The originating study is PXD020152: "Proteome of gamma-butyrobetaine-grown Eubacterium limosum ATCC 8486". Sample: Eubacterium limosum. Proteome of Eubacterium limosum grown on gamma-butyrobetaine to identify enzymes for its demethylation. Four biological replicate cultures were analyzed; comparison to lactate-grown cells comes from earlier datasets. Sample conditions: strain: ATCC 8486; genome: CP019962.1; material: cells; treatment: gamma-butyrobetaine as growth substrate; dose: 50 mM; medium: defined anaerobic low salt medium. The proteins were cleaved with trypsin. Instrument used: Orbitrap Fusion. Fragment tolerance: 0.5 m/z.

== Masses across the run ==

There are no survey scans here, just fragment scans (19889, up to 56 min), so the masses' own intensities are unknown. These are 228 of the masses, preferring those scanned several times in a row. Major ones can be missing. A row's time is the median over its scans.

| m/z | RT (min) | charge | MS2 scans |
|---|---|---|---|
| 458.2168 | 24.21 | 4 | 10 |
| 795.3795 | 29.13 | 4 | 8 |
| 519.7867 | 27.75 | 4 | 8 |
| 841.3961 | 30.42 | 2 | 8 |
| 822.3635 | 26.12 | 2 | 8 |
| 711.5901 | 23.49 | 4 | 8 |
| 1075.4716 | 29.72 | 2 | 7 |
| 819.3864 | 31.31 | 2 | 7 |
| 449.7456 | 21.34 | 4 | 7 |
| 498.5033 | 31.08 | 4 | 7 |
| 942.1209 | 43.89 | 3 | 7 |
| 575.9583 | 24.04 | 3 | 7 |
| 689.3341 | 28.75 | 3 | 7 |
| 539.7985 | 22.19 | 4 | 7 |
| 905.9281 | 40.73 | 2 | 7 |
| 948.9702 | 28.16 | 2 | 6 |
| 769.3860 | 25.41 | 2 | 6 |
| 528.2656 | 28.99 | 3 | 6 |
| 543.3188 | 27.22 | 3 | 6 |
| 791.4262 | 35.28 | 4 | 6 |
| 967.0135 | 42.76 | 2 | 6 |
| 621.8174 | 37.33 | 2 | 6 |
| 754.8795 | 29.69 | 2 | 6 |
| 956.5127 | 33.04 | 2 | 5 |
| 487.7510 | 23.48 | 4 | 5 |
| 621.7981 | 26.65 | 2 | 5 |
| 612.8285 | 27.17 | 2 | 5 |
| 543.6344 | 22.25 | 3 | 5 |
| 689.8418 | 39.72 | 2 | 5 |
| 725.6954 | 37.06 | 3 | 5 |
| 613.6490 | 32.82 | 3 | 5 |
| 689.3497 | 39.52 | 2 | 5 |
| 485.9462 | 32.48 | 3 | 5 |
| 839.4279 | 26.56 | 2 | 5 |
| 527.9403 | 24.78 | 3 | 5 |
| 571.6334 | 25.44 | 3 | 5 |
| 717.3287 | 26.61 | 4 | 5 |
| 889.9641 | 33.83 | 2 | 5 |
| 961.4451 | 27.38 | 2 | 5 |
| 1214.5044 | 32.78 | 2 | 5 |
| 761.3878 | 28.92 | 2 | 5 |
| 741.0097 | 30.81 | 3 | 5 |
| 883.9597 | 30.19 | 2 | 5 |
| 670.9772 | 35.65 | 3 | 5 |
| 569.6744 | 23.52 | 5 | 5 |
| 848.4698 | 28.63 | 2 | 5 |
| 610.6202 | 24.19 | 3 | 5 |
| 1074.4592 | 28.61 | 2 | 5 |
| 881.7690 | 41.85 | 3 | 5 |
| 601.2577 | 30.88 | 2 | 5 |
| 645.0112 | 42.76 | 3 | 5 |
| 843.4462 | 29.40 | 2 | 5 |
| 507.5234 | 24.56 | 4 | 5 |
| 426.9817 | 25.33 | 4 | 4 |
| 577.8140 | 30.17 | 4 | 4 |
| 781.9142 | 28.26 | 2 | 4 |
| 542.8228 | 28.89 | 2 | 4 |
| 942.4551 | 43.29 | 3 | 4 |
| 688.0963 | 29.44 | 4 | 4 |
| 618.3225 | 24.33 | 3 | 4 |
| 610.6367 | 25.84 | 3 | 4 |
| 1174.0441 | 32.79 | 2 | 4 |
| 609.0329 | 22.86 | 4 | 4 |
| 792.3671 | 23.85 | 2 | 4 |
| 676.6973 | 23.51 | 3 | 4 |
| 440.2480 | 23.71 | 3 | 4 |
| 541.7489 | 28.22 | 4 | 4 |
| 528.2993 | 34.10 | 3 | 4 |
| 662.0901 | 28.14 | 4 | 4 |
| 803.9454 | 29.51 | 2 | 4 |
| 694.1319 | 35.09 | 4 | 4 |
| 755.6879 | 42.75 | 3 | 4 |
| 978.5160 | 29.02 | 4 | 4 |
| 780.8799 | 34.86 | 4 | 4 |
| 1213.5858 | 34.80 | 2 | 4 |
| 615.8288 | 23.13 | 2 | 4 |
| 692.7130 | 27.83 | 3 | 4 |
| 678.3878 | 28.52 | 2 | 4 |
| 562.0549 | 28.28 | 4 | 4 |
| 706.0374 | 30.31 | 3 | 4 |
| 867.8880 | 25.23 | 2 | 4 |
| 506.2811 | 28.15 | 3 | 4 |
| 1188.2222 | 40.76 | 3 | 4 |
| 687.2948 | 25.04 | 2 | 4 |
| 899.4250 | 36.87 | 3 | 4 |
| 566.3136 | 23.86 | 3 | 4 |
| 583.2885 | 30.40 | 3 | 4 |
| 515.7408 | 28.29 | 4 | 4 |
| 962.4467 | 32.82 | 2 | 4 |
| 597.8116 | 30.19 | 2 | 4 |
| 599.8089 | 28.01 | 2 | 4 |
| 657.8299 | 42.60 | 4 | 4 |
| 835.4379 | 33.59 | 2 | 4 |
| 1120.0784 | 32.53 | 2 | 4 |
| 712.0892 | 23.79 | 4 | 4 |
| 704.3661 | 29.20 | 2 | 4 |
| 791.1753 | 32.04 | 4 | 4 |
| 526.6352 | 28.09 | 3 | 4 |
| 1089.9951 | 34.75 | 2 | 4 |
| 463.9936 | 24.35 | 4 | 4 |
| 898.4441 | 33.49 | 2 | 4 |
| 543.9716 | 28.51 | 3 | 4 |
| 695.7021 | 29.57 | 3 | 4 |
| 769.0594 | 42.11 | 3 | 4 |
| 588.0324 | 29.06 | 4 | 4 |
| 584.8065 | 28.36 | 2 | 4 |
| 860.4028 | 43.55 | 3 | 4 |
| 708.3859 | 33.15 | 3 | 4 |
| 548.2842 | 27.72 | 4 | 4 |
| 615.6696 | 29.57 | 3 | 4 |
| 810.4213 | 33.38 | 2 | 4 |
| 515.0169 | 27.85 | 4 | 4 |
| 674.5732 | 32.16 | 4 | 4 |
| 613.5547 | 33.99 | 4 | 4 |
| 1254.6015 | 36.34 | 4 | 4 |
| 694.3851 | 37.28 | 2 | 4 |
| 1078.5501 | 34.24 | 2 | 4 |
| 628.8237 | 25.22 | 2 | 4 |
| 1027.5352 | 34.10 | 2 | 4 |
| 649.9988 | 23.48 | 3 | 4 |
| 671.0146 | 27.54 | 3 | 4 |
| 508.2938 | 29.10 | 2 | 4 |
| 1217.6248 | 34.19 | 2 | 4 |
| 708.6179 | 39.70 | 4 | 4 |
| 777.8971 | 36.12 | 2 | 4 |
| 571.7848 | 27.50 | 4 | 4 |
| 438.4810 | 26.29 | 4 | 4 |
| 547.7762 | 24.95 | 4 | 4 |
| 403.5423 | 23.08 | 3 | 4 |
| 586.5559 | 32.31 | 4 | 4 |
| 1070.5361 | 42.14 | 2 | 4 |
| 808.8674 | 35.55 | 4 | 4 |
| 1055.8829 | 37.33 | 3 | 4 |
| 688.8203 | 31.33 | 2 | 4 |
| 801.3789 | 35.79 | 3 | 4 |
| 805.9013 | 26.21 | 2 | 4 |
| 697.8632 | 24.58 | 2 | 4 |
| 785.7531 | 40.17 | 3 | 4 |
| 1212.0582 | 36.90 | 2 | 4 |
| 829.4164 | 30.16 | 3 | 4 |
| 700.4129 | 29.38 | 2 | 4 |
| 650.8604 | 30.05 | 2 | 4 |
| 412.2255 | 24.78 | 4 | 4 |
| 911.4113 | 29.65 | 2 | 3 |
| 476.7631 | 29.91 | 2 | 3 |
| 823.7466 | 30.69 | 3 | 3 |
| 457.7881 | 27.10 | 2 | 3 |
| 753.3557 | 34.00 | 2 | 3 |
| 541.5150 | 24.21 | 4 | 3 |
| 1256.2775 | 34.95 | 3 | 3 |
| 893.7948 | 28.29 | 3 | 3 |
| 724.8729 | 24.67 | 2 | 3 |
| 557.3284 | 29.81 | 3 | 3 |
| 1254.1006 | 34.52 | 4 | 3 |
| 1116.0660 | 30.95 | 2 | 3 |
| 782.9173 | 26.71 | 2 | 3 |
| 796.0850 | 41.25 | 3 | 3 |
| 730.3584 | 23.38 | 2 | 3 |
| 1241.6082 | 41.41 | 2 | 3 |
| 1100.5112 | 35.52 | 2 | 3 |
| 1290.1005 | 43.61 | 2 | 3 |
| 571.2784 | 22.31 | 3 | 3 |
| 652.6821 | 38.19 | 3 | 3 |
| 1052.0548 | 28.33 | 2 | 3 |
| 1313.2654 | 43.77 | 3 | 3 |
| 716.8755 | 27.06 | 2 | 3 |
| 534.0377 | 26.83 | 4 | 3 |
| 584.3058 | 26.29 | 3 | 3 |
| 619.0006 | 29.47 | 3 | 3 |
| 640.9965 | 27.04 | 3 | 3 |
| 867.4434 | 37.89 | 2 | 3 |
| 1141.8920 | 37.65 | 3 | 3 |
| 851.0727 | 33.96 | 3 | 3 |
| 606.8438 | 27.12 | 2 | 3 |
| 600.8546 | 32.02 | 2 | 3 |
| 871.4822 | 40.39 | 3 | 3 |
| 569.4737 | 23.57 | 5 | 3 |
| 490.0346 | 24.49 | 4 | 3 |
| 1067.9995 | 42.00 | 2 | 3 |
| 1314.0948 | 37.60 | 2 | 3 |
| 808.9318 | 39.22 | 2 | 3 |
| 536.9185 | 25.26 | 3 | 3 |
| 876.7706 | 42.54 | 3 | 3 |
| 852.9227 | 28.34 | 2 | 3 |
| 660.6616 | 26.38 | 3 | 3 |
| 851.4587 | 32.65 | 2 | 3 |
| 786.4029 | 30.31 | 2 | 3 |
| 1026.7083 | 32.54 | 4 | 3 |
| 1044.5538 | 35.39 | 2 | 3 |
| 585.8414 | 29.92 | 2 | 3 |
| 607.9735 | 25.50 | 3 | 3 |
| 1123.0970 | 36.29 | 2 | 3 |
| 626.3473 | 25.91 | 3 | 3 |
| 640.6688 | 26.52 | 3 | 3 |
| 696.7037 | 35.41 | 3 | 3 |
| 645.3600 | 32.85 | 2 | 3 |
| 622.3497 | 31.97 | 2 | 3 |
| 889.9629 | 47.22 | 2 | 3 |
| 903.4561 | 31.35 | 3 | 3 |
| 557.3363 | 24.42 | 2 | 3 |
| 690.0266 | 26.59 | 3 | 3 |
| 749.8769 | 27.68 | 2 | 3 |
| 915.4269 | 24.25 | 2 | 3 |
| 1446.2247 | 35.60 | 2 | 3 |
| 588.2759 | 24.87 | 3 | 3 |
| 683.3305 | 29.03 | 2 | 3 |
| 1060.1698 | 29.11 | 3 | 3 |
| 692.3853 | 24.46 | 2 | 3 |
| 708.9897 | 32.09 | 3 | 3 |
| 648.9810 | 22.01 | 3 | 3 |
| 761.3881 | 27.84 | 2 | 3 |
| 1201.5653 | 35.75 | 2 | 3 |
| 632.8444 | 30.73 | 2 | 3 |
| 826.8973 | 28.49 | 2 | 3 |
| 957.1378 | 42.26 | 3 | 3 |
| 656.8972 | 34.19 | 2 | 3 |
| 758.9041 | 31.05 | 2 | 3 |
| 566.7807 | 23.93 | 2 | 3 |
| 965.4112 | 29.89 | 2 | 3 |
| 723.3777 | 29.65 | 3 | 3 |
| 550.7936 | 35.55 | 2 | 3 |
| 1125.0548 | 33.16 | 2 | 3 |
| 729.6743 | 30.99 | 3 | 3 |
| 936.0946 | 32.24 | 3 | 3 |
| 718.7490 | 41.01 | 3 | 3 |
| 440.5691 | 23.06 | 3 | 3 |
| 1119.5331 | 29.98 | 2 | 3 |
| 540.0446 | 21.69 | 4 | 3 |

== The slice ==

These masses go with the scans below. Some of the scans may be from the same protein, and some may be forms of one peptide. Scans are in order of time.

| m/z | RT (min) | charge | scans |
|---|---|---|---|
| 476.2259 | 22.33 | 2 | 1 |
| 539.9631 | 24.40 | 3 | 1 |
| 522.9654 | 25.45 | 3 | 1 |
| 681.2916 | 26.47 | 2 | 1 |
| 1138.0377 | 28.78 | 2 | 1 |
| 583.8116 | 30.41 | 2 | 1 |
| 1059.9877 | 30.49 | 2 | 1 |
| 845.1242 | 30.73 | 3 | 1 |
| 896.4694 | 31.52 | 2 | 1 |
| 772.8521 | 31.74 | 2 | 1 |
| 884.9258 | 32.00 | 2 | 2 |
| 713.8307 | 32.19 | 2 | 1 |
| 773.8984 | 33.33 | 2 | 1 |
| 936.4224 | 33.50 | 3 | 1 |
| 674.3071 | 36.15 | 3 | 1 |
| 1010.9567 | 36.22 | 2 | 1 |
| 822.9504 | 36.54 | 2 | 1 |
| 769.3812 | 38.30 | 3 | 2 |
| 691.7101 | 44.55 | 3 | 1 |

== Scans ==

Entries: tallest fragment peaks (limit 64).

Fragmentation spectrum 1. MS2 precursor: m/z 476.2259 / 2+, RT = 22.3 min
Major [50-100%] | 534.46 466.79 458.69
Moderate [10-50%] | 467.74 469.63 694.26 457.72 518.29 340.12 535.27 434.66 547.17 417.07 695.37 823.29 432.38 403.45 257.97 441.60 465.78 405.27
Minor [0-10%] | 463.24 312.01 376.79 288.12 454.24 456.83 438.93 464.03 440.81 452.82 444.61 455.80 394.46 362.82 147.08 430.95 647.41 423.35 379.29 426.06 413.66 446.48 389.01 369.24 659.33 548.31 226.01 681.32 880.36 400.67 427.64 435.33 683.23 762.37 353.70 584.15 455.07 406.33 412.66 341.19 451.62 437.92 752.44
What each peak is:
y1 +K: 147.08
y5: 547.17
y6 +F: 694.26
y7 +E: 823.29
y8 +G: 880.36
y8^2+: 440.81
b3 +AGE: 257.97
prec-18^2+: 466.79
y5 iso1: 548.31
y6 iso1: 695.37
Top hit: AGEFDEGVK, confident
From: Glutamine--tRNA ligase (PTZ04_07340, A0ABT5UMG4)

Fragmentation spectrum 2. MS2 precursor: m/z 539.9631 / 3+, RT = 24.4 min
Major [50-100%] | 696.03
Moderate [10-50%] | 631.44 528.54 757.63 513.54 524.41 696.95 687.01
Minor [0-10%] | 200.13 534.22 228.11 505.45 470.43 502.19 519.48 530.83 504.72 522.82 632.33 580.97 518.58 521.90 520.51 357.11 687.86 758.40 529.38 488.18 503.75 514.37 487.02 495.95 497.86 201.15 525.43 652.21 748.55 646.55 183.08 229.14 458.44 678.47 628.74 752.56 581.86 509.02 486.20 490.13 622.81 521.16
What each peak is:
y10^2+: 524.41
y11^2+ +L: 580.97
y12^2+ +T: 631.44
y13^2+ +E: 696.03
b2 +NL: 228.11
b3 +E: 357.11
a2: 200.13
b13^2+ or y13-18^2+: 687.01
prec-18^3+: 534.22
Top hit: NLETLGVHSVHNAVK, confident
From: Phosphonoacetaldehyde hydrolase (phnX, A0AAC9QWH4)

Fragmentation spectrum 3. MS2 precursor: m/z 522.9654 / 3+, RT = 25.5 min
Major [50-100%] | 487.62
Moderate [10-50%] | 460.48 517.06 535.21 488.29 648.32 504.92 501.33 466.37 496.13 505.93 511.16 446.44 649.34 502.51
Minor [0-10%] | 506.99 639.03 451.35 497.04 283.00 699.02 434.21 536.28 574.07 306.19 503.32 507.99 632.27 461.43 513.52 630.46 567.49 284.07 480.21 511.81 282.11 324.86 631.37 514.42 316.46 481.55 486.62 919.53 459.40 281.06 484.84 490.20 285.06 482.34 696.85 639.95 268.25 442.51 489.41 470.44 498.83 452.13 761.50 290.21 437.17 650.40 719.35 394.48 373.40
What each peak is:
y2 +MR: 306.19
y3 +Q: 434.21
y4 +T: 535.21
y5 +I: 648.32
y6 +I: 761.50
y12^2+: 699.02
y12^3+: 466.37
b6: 632.27
b7 +S: 719.35
b9 +SI: 919.53
b9^2+: 460.48
b9-18^2+: 451.35
y4 iso1: 536.28
y5 iso1: 649.34
Top hit: GIHKPVSSIITQMR, confident
From: Carbamate kinase (arcC, A0AAC9W4L9)

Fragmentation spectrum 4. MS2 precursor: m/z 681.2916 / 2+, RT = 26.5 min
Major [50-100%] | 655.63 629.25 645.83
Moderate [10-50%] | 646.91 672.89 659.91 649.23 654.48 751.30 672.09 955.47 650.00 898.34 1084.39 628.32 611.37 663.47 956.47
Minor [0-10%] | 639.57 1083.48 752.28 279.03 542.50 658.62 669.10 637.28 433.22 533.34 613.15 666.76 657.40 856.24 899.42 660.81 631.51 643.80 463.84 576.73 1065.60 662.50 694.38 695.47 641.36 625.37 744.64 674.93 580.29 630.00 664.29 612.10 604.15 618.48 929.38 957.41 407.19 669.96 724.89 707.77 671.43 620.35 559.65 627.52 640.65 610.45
What each peak is:
y4: 433.22
y5 +F: 580.29
y6 +G: 637.28
y7 +G: 694.38
y8 +G: 751.30
y9 +F: 898.34
y10 +G: 955.47
y11 +Q: 1083.48
b2 +M[Oxidation]M: 279.03
b3 +Q: 407.19
b5 +GF: 611.37
b9: 929.38
y6-17: 620.35
prec-18^2+: 672.09
y8 iso1: 752.28
y9 iso1: 899.42
y10 iso1: 956.47
Top hit: M[Oxidation]MQGFGGGFNSGR, leaning; MM[Oxidation]QGFGGGFNSGR, doubtful
From: C-GCAxxG-C-C family protein (PTZ04_20350, A0ABT5UUH7)

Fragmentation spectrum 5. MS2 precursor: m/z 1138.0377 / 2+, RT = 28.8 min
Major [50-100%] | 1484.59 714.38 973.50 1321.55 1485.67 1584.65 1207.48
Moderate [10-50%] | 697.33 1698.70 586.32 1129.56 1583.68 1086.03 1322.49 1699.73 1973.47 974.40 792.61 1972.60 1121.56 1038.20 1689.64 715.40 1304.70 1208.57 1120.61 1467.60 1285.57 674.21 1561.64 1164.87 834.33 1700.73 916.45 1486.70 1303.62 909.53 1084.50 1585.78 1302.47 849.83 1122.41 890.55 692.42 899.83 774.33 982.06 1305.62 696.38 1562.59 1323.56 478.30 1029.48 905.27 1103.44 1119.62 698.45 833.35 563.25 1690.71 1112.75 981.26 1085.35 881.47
What each peak is:
y5: 586.32
y6 +Q: 714.38
y8 +SD: 916.45
y9 +G: 973.50
y11 +AY: 1207.48
y12 +N: 1321.55
y13 +Y: 1484.59
y14 +V: 1583.68
y14^2+: 792.61
y15 +D: 1698.70
y15^2+: 849.83
y16^2+ +V: 899.83
y18^2+ +NY: 1038.20
b4: 478.30
b11: 1302.47
b14 +GSD: 1561.64
b15 +Q: 1689.64
y6-18: 696.38
y6-17: 697.33
y12-18: 1303.62
y13-17: 1467.60
y16-18^2+: 890.55
b6-18: 674.21
b7-17: 774.33
b11-17: 1285.57
y6-17 iso1: 698.45
y6 iso1: 715.40
y9 iso1: 974.40
y11 iso1: 1208.57
y12 iso1: 1322.49
y13 iso1: 1485.67
b14 iso1: 1562.59
b15 iso1: 1690.71
y15 iso1: 1699.73
Top hit: SINYVDVYNAYGSDQPADKR, confident
From: C-GCAxxG-C-C family protein (PTZ04_20350, A0ABT5UUH7)

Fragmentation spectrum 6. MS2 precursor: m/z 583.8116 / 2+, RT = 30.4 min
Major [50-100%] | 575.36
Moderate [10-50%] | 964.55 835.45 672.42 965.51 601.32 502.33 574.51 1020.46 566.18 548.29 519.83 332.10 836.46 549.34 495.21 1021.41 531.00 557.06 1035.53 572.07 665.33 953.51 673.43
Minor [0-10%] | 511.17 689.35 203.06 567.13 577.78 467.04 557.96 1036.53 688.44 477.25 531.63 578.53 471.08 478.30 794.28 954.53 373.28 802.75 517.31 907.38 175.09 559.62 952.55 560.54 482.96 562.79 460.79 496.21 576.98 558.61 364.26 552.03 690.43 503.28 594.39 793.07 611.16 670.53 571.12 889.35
What each peak is:
y3 +LIK: 373.28
y4 +E: 502.33
y5 +V: 601.32
y6 +A: 672.42
y7 +Y: 835.45
y8 +E: 964.55
y9 +A: 1035.53
b2 +MA: 203.06
b3 +E: 332.10
b4 +Y: 495.21
b5 +A: 566.18
b6 +V: 665.33
b7 +E: 794.28
b8 +L: 907.38
b9 +I: 1020.46
b4-18: 477.25
b8-18: 889.35
a2: 175.09
b4 iso1: 496.21
y4 iso1: 503.28
b5 iso1: 567.13
y6 iso1: 673.43
y7 iso1: 836.46
y8 iso1: 965.51
b9 iso1: 1021.41
y9 iso1: 1036.53
Top hit: MAEYAVELIK, confident
From: Glutamine--tRNA ligase (PTZ04_07340, A0ABT5UMG4)

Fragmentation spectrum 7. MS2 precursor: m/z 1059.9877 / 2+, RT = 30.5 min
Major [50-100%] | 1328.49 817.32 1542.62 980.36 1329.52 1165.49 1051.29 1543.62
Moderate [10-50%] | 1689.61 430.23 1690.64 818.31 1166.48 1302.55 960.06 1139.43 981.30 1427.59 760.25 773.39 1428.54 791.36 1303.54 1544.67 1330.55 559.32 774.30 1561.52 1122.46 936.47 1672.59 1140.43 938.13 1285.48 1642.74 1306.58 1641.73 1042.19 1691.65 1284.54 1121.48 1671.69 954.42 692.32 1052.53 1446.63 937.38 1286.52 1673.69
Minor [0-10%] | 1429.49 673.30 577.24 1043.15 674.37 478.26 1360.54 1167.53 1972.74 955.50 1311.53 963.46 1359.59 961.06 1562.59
Compared with scan 5, this peptide measures about 156.10 Da lighter. Recurring here: scan 5's b4, b11, b14 and b15. Shifted by that mass: that scan's y5 to 430.23 (y4 here), y8 to 760.25 (y7 here), y9 to 817.32 (y8 here), y12 to 1165.49 (y11 here), y13 to 1328.49 (y12 here).
What each peak is:
y4: 430.23
y6 +DQ: 673.30
y7 +S: 760.25
y8 +G: 817.32
y9 +Y: 980.36
y11 +NA: 1165.49
y12 +Y: 1328.49
y13 +V: 1427.59
y14 +D: 1542.62
y15 +V: 1641.73
y17^2+ +NY: 960.06
b4: 478.26
b5 +V: 577.24
b6 +D: 692.32
b7 +V: 791.36
b8 +Y: 954.42
b10 +NA: 1139.43
b11 +Y: 1302.55
b12 +G: 1359.59
b13 +S: 1446.63
b14 +D: 1561.52
b15 +Q: 1689.61
b18 +PAD: 1972.74
y9-17: 963.46
y12-17: 1311.53
b5-18: 559.32
b7-18: 773.39
b8-18: 936.47
b10-18: 1121.48
b10-17: 1122.46
b11-18: 1284.54
b11-17: 1285.48
b15-18: 1671.69
b15-17: 1672.59
y8 iso1: 818.31
b8 iso1: 955.50
y9 iso1: 981.30
b10 iso1: 1140.43
y11 iso1: 1166.48
b11-17 iso1: 1286.52
b11 iso1: 1303.54
y12 iso1: 1329.52
y14 iso1: 1543.62
b14 iso1: 1562.59
y15 iso1: 1642.74
b15-17 iso1: 1673.69
b15 iso1: 1690.64
Top hit: SINYVDVYNAYGSDQPADK, confident
From: C-GCAxxG-C-C family protein (PTZ04_20350, A0ABT5UUH7)

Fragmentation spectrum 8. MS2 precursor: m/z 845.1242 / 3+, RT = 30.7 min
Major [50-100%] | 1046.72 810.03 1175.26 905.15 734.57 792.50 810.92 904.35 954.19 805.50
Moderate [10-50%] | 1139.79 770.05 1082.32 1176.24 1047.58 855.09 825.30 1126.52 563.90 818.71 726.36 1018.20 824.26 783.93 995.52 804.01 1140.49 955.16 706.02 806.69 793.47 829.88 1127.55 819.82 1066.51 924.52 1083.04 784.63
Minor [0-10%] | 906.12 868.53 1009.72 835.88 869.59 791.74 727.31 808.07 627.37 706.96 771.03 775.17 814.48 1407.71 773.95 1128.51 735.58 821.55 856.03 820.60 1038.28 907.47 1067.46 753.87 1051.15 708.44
What each peak is:
y10: 1126.52
y10^2+: 563.90
y14^2+: 706.02
y15^2+ +G: 734.57
y16^2+ +A: 770.05
y17^2+ +A: 805.50
y18^2+ +V: 855.09
y19^2+ +V: 904.35
y20^2+ +V: 954.19
y21^2+ +Q: 1018.20
y22^2+ +G: 1046.72
y23^2+ +A: 1082.32
y24^2+ +D: 1139.79
y25^2+ +A: 1175.26
y25^3+: 783.93
y26^3+ +L: 821.55
b7: 627.37
b8 +V: 726.36
b9 +V: 825.30
b10 +V: 924.52
b11 +A: 995.52
b12 +A: 1066.51
b17: 1407.71
b8-18: 708.44
b10-17: 907.47
b8 iso1: 727.31
b12 iso1: 1067.46
y10 iso1: 1127.55
Top hit: ALADAGQVVVAAGGGGIPVYAQGNHLK, confident
From: Carbamate kinase (arcC, A0AAC9W4L9)

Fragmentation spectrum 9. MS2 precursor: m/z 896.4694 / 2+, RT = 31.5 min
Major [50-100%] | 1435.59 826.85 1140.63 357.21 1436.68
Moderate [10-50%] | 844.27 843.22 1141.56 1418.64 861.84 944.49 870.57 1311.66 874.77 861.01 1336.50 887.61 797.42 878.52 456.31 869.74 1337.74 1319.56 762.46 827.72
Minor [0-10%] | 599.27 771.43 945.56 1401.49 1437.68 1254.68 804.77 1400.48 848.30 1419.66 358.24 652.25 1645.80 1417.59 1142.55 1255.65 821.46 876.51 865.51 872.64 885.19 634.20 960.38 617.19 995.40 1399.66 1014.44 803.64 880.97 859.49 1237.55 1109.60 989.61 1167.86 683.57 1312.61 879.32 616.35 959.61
What each peak is:
y3 +PLK: 357.21
y4 +V: 456.31
y6 +QV: 683.57
y7 +N: 797.42
y8 +F: 944.49
y10 +PV: 1140.63
y11 +N: 1254.68
y12 +G: 1311.66
y14^2+ +TE: 771.43
b6: 652.25
b8 +PV: 848.30
b9 +F: 995.40
b10 +N: 1109.60
b12 +QV: 1336.50
b13 +V: 1435.59
b15 +PL: 1645.80
y14-18^2+: 762.46
b6-18: 634.20
b12-17: 1319.56
b13-18: 1417.59
b13-17: 1418.64
prec-18^2+: 887.61
y3 iso1: 358.24
y8 iso1: 945.56
y10 iso1: 1141.56
y11 iso1: 1255.65
y12 iso1: 1312.61
b13-17 iso1: 1419.66
b13 iso1: 1436.68
Top hit: YSTEGNPVFNQVVPLK, confident
From: Glutamine--tRNA ligase (PTZ04_07340, A0ABT5UMG4)

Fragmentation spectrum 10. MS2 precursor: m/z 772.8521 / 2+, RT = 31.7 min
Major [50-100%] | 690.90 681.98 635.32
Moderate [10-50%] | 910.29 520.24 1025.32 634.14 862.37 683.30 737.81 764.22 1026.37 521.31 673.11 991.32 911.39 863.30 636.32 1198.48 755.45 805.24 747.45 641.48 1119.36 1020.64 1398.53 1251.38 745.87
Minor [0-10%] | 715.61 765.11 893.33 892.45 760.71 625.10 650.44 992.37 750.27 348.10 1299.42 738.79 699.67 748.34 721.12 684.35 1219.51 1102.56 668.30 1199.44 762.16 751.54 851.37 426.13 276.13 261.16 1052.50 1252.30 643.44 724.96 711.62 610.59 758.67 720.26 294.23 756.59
What each peak is:
y2 +FK: 294.23
y4 +PE: 520.24
y5 +D: 635.32
y7 +GI: 805.24
y8 +G: 862.37
y9 +E: 991.32
y10 +Q: 1119.36
y11^2+ +F: 634.14
y12^2+ +Y: 715.61
b3 +DYF: 426.13
b5 +QE: 683.30
b8 +GGI: 910.29
b9 +D: 1025.32
b11 +PE: 1251.38
b12 +F: 1398.53
y2-18: 276.13
y10-17: 1102.56
b2-18: 261.16
b8-18: 892.45
b8-17: 893.33
y4 iso1: 521.31
y5 iso1: 636.32
b5 iso1: 684.35
y8 iso1: 863.30
b8 iso1: 911.39
y9 iso1: 992.37
b9 iso1: 1026.37
b11 iso1: 1252.30
Top hit: DYFQEGGIDPEFK, confident
From: ATP-dependent helicase/nuclease subunit A (addA, A0ABT5UPG0)

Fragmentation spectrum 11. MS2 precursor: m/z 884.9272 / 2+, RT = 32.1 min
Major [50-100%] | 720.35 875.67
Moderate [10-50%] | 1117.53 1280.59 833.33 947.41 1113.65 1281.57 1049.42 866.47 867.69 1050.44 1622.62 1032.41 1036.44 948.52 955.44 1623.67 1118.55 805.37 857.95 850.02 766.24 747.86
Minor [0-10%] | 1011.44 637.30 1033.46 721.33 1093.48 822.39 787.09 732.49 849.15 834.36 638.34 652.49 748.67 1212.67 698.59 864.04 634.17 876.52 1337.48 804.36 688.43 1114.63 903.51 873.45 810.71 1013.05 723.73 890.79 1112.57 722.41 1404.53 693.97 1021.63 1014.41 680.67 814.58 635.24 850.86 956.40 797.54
What each peak is:
y6: 720.35
y7 +L: 833.33
y8 +N: 947.41
y10 +GL: 1117.53
y11 +Y: 1280.59
b8: 822.39
b10 +NL: 1049.42
b13 +PEE: 1404.53
b15 +AF: 1622.62
b6-18: 634.17
b8-18: 804.36
b8-17: 805.37
b10-17: 1032.41
prec-18^2+: 875.67
y6 iso1: 721.33
y8 iso1: 948.52
b10-17 iso1: 1033.46
b10 iso1: 1050.44
y10 iso1: 1118.55
y11 iso1: 1281.57
b15 iso1: 1623.67
Top hit: TGNSEYGLNLPEEAFK, confident
From: C-GCAxxG-C-C family protein (PTZ04_20350, A0ABT5UUH7)

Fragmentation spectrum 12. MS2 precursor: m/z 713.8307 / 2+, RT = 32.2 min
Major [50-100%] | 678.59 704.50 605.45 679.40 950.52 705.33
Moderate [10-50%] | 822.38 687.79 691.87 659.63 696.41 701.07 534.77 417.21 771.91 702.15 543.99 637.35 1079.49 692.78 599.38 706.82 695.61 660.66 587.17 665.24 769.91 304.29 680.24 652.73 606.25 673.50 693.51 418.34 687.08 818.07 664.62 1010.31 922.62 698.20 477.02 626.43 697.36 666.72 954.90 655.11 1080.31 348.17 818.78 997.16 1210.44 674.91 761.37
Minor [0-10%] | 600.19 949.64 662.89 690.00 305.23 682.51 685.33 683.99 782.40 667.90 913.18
What each peak is:
y2 +ER: 304.29
y3 +L: 417.21
y6 +YEL: 822.38
y8 +GA: 950.52
y9 +E: 1079.49
y10 +M: 1210.44
b3 +TDM: 348.17
b4 +E: 477.02
b9: 1010.31
b6-18: 587.17
prec-18^2+: 704.50
y9 iso1: 1080.31
Top hit: TDMEGAYELLER, confident
From: ATP-dependent helicase/nuclease subunit A (addA, A0ABT5UPG0)

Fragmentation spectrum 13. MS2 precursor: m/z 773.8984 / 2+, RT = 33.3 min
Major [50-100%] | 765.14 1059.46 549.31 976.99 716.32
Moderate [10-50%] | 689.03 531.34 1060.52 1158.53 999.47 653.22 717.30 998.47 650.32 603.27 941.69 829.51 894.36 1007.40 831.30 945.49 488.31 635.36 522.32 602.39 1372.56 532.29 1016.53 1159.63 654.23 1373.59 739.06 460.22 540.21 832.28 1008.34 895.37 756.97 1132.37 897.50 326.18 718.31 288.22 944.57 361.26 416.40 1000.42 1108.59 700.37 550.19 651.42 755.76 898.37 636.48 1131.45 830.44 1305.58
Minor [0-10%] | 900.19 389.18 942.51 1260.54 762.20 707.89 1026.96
What each peak is:
y2 +IR: 288.22
y4 +DQ: 531.34
y5 +A: 602.39
y6 +N: 716.32
y7 +L: 829.51
y8 +D: 944.57
y9 +D: 1059.46
y10 +V: 1158.53
y11 +F: 1305.58
y11^2+: 653.22
y12^2+ +A: 689.03
b4: 389.18
b5 +V: 488.31
b6 +D: 603.27
b8 +DL: 831.30
b9 +N: 945.49
b10 +A: 1016.53
b11 +D: 1131.45
b13 +QI: 1372.56
b7-18: 700.37
b10-18: 998.47
b10-17: 999.47
a4: 361.26
a5: 460.22
prec-18^2+: 765.14
y7 iso1: 830.44
b8 iso1: 832.28
b10-17 iso1: 1000.42
y9 iso1: 1060.52
y10 iso1: 1159.63
b13 iso1: 1373.59
Top hit: GLAFVDDLNADQIR, confident
From: Glutamine--tRNA ligase (PTZ04_07340, A0ABT5UMG4)

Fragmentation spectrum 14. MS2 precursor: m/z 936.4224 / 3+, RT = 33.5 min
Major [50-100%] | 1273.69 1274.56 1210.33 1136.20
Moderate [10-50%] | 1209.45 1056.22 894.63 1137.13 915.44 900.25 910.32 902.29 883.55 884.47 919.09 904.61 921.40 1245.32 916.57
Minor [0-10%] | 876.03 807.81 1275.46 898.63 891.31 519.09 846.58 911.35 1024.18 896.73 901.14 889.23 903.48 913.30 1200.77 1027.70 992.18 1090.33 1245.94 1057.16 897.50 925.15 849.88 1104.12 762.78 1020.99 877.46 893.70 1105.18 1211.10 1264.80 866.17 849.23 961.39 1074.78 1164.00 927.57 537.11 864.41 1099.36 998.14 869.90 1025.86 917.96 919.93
What each peak is:
y14^2+: 807.81
y15^2+ +L: 864.41
y16^2+ +A: 900.25
y18^2+ +LA: 992.18
y19^2+ +A: 1027.70
y20^2+ +G: 1056.22
y21^2+ +C[Carbamidomethyl]: 1136.20
y23^2+ +AF: 1245.32
b5: 537.11
b18-18^2+: 915.44
a9: 910.32
b23^2+ or y22^2+: 1209.45
y24^2+ or b24^2+: 1273.69
Top hit: TC[Carbamidomethyl]GAFC[Carbamidomethyl]GALAALSAM[Oxidation]YGEERPSTQDK, fairly confident
From: C-GCAxxG-C-C family protein (PTZ04_20350, A0ABT5UUH7)

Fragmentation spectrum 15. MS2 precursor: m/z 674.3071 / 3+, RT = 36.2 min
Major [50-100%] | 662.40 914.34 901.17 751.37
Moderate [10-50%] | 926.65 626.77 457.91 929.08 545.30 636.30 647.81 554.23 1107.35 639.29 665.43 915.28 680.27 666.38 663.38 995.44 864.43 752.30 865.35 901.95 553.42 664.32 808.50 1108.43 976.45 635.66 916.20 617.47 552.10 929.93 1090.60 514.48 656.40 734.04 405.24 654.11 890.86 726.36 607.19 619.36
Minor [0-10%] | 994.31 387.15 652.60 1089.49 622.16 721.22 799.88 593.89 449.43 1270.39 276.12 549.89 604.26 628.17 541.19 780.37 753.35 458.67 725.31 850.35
What each peak is:
y2 +EK: 276.12
y3 +E: 405.24
y4 +F: 552.10
y5 +Q: 680.27
y6 +A: 751.37
y7 +Y: 914.34
y7^2+: 457.91
y8^2+ +L: 514.48
y9^2+ +A: 549.89
y10^2+ +D: 607.19
y12^2+ +DI: 721.22
y14^2+ +EE: 850.35
y15^2+ +T: 901.17
b9: 994.31
b10 +L: 1107.35
b10^2+: 554.23
b11 +Y: 1270.39
b11^2+: 635.66
y3-18: 387.15
b10-18^2+: 545.30
b11-18^2+: 626.77
b12-18^2+: 662.40
b13-18^2+: 726.36
b14-18^2+: 799.88
b15-18^2+: 864.43
b16-18^2+: 929.08
a7: 780.37
y6 iso1: 752.30
y7 iso1: 915.28
b10 iso1: 1108.43
Top hit: GYTEEDIDALYAQFEEK, confident
From: Phosphonoacetaldehyde hydrolase (phnX, A0AAC9QWH4)

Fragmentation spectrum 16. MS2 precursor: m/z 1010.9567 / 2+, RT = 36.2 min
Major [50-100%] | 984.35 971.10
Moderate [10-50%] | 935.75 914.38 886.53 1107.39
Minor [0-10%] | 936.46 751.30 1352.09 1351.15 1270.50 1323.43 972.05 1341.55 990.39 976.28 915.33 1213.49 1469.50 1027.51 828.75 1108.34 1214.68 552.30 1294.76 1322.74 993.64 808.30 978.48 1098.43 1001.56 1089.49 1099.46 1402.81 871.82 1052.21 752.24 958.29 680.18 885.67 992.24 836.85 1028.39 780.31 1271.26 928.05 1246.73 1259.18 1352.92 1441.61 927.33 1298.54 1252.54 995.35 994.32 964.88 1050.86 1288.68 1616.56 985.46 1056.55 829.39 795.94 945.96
Same neutral mass as scan 15, in a different charge state and at about the same time. The peaks in common include that scan's b9, b10, b11, y4, y5, y6 and y7.
What each peak is:
y4: 552.30
y5 +Q: 680.18
y6 +A: 751.30
y7 +Y: 914.38
y8 +L: 1027.51
y9 +A: 1098.43
y10 +D: 1213.49
b7: 808.30
b9 +DA: 994.32
b10 +L: 1107.39
b11 +Y: 1270.50
b12 +A: 1341.55
b13 +Q: 1469.50
b9-18: 976.28
b10-18: 1089.49
b11-18: 1252.54
a7: 780.31
y6 iso1: 752.24
y7 iso1: 915.33
y8 iso1: 1028.39
b10 iso1: 1108.34
y10 iso1: 1214.68
Top hit: GYTEEDIDALYAQFEEK, confident
From: Phosphonoacetaldehyde hydrolase (phnX, A0AAC9QWH4)

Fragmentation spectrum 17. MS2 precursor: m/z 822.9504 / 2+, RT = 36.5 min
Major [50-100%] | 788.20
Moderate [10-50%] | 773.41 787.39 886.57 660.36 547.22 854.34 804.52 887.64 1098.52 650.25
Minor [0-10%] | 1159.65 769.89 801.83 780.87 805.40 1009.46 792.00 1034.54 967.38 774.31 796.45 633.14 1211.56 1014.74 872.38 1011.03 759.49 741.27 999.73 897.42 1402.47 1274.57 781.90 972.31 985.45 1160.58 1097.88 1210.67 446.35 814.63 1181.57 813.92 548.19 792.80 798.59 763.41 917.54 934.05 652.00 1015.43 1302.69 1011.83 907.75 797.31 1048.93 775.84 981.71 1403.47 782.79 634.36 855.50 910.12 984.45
What each peak is:
y4: 446.35
y5 +T: 547.22
y6 +L: 660.36
y7 +I: 773.41
y8 +I: 886.57
y9 +L: 999.73
y10 +C[Carbamidomethyl]: 1159.65
y11 +D: 1274.57
b8: 872.38
b9 +I: 985.45
b10 +L: 1098.52
b7-18: 741.27
b8-18: 854.34
b9-18: 967.38
b11-18: 1181.57
prec-18^2+: 813.92
y5 iso1: 548.19
y7 iso1: 774.31
b8-18 iso1: 855.50
y8 iso1: 887.64
y10 iso1: 1160.58
Top hit: EIGADC[Carbamidomethyl]LIILTAVEK, confident
From: Carbamate kinase (arcC, A0AAC9W4L9)

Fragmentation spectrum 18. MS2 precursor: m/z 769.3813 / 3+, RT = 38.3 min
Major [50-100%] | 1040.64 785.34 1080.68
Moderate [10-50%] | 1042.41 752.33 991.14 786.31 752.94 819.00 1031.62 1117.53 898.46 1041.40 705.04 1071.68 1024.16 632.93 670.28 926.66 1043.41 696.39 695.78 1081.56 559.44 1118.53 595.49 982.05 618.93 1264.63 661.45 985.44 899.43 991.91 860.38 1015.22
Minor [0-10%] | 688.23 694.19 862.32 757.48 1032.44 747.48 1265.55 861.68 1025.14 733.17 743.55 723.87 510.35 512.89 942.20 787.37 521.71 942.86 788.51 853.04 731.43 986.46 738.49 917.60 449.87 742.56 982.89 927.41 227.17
What each peak is:
y4: 510.35
y5 +C[Carbamidomethyl]: 670.28
y6 +D: 785.34
y7 +L: 898.46
y7^2+: 449.87
y8 +S: 985.44
y9 +G: 1042.41
y9^2+: 521.71
y10^2+ +F: 595.49
y12^2+ +KE: 723.87
y14^2+ +FE: 862.32
y15^2+ +E: 926.66
y16^2+ +E: 991.14
y17^2+ +V: 1040.64
y17^3+: 694.19
b2 +LL: 227.17
b6: 731.43
b7 +E: 860.38
b9 +KE: 1117.53
b9^2+: 559.44
b10 +F: 1264.63
b10^2+: 632.93
b11^2+ +G: 661.45
b12^2+ +S: 705.04
b14^2+ +LD: 819.00
b16^2+ +C[Carbamidomethyl]S: 942.86
b17^2+ +Y: 1024.16
b18^2+ +I: 1080.68
y9-18^2+: 512.89
y14-18^2+: 853.04
y16-18^2+: 982.05
y17-18^2+: 1031.62
b12-18^2+: 695.78
b13-18^2+: 752.33
b18-18^2+: 1071.68
y6 iso1: 786.31
y7 iso1: 899.43
y8 iso1: 986.46
y9 iso1: 1043.41
b9 iso1: 1118.53
b10 iso1: 1265.55
Top hit: LLVEEFEKEFGSLDC[Carbamidomethyl]SYIK, confident
From: C-GCAxxG-C-C family protein (PTZ04_20350, A0ABT5UUH7)

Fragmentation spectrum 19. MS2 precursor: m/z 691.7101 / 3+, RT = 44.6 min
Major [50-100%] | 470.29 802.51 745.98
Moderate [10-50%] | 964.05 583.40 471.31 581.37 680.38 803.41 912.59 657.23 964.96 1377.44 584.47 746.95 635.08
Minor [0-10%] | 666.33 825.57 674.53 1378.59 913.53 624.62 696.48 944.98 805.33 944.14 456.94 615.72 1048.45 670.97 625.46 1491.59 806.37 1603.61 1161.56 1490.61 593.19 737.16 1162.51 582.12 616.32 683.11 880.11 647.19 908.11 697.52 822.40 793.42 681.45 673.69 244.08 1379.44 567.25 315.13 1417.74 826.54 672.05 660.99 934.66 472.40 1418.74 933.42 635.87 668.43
What each peak is:
y4: 470.29
y5 +I: 583.40
y6 +L: 696.48
y7 +E: 825.57
y8 +S: 912.59
y8^2+: 456.94
y11^2+ +QDL: 635.08
y14^2+ +YVI: 822.40
y15^2+ +D: 880.11
y17^2+ +GA: 944.14
b3 +DAG: 244.08
b4 +A: 315.13
b6 +DY: 593.19
b8 +VI: 805.33
b9 +Q: 933.42
b10 +D: 1048.45
b11 +L: 1161.56
b11^2+: 581.37
b12^2+ +S: 624.62
b14 +EL: 1490.61
b14^2+: 745.98
b15^2+ +I: 802.51
b18^2+ +PLI: 964.05
b12-18^2+: 615.72
b13-18^2+: 680.38
b15-18^2+: 793.42
y4 iso1: 471.31
y5 iso1: 584.47
y6 iso1: 697.52
b8 iso1: 806.37
y7 iso1: 826.54
y8 iso1: 913.53
b14 iso1: 1491.59
Top hit: DAGADYVIQDLSELIPLIK, confident
From: Phosphonoacetaldehyde hydrolase (phnX, A0AAC9QWH4)

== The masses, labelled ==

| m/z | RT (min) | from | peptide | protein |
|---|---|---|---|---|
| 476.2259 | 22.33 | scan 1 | AGEFDEGVK | Glutamine--tRNA ligase (A0ABT5UMG4) |
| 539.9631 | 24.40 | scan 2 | NLETLGVHSVHNAVK | phnX |
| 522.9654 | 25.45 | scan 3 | GIHKPVSSIITQMR | arcC |
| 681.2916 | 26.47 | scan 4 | M[Oxidation]MQGFGGGFNSGR (site uncertain) | C-GCAxxG-C-C family protein (A0ABT5UUH7) |
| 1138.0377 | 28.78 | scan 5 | SINYVDVYNAYGSDQPADKR | C-GCAxxG-C-C family protein (A0ABT5UUH7) |
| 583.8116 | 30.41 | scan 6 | MAEYAVELIK | Glutamine--tRNA ligase (A0ABT5UMG4) |
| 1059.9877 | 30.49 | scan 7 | SINYVDVYNAYGSDQPADK | C-GCAxxG-C-C family protein (A0ABT5UUH7) |
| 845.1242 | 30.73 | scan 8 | ALADAGQVVVAAGGGGIPVYAQGNHLK | arcC |
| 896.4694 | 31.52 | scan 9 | YSTEGNPVFNQVVPLK | Glutamine--tRNA ligase (A0ABT5UMG4) |
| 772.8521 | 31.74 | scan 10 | DYFQEGGIDPEFK | addA |
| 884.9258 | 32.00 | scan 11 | TGNSEYGLNLPEEAFK | C-GCAxxG-C-C family protein (A0ABT5UUH7) |
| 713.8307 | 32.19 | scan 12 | TDMEGAYELLER | addA |
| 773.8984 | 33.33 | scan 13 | GLAFVDDLNADQIR | Glutamine--tRNA ligase (A0ABT5UMG4) |
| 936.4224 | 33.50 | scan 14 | TC[Carbamidomethyl]GAFC[Carbamidomethyl]GALAALSAM[Oxidation]YGEERPSTQDK | C-GCAxxG-C-C family protein (A0ABT5UUH7) |
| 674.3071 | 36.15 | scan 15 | GYTEEDIDALYAQFEEK | phnX |
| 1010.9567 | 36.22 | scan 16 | GYTEEDIDALYAQFEEK | phnX |
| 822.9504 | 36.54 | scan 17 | EIGADC[Carbamidomethyl]LIILTAVEK | arcC |
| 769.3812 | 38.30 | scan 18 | LLVEEFEKEFGSLDC[Carbamidomethyl]SYIK | C-GCAxxG-C-C family protein (A0ABT5UUH7) |
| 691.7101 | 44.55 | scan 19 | DAGADYVIQDLSELIPLIK | phnX |

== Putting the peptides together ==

- Scans 1, 6, 9 and 13: 4 peptides of Glutamine--tRNA ligase (PTZ04_07340, A0ABT5UMG4). These scans cover residues 107-116, 118-131, 163-171 and 534-549 of its 556 residues.
- Scans 2, 15, 16 and 19: 3 peptides of Phosphonoacetaldehyde hydrolase (phnX, A0AAC9QWH4). These scans cover residues 76-92, 169-183 and 239-257 of its 262 residues.
- Scans 3, 8 and 17: 3 peptides of Carbamate kinase (arcC, A0AAC9W4L9). These scans cover residues 101-114, 177-203 and 221-235 of its 310 residues.
- Scans 4, 5, 7, 11, 14 and 18: 6 peptides of C-GCAxxG-C-C family protein (PTZ04_20350, A0ABT5UUH7). These scans cover residues 2-21, 35-89 and 96-114 of its 146 residues.
- Scans 10 and 12: 2 peptides of ATP-dependent helicase/nuclease subunit A (addA, A0ABT5UPG0). These scans cover residues 110-122 and 222-233 of its 1190 residues.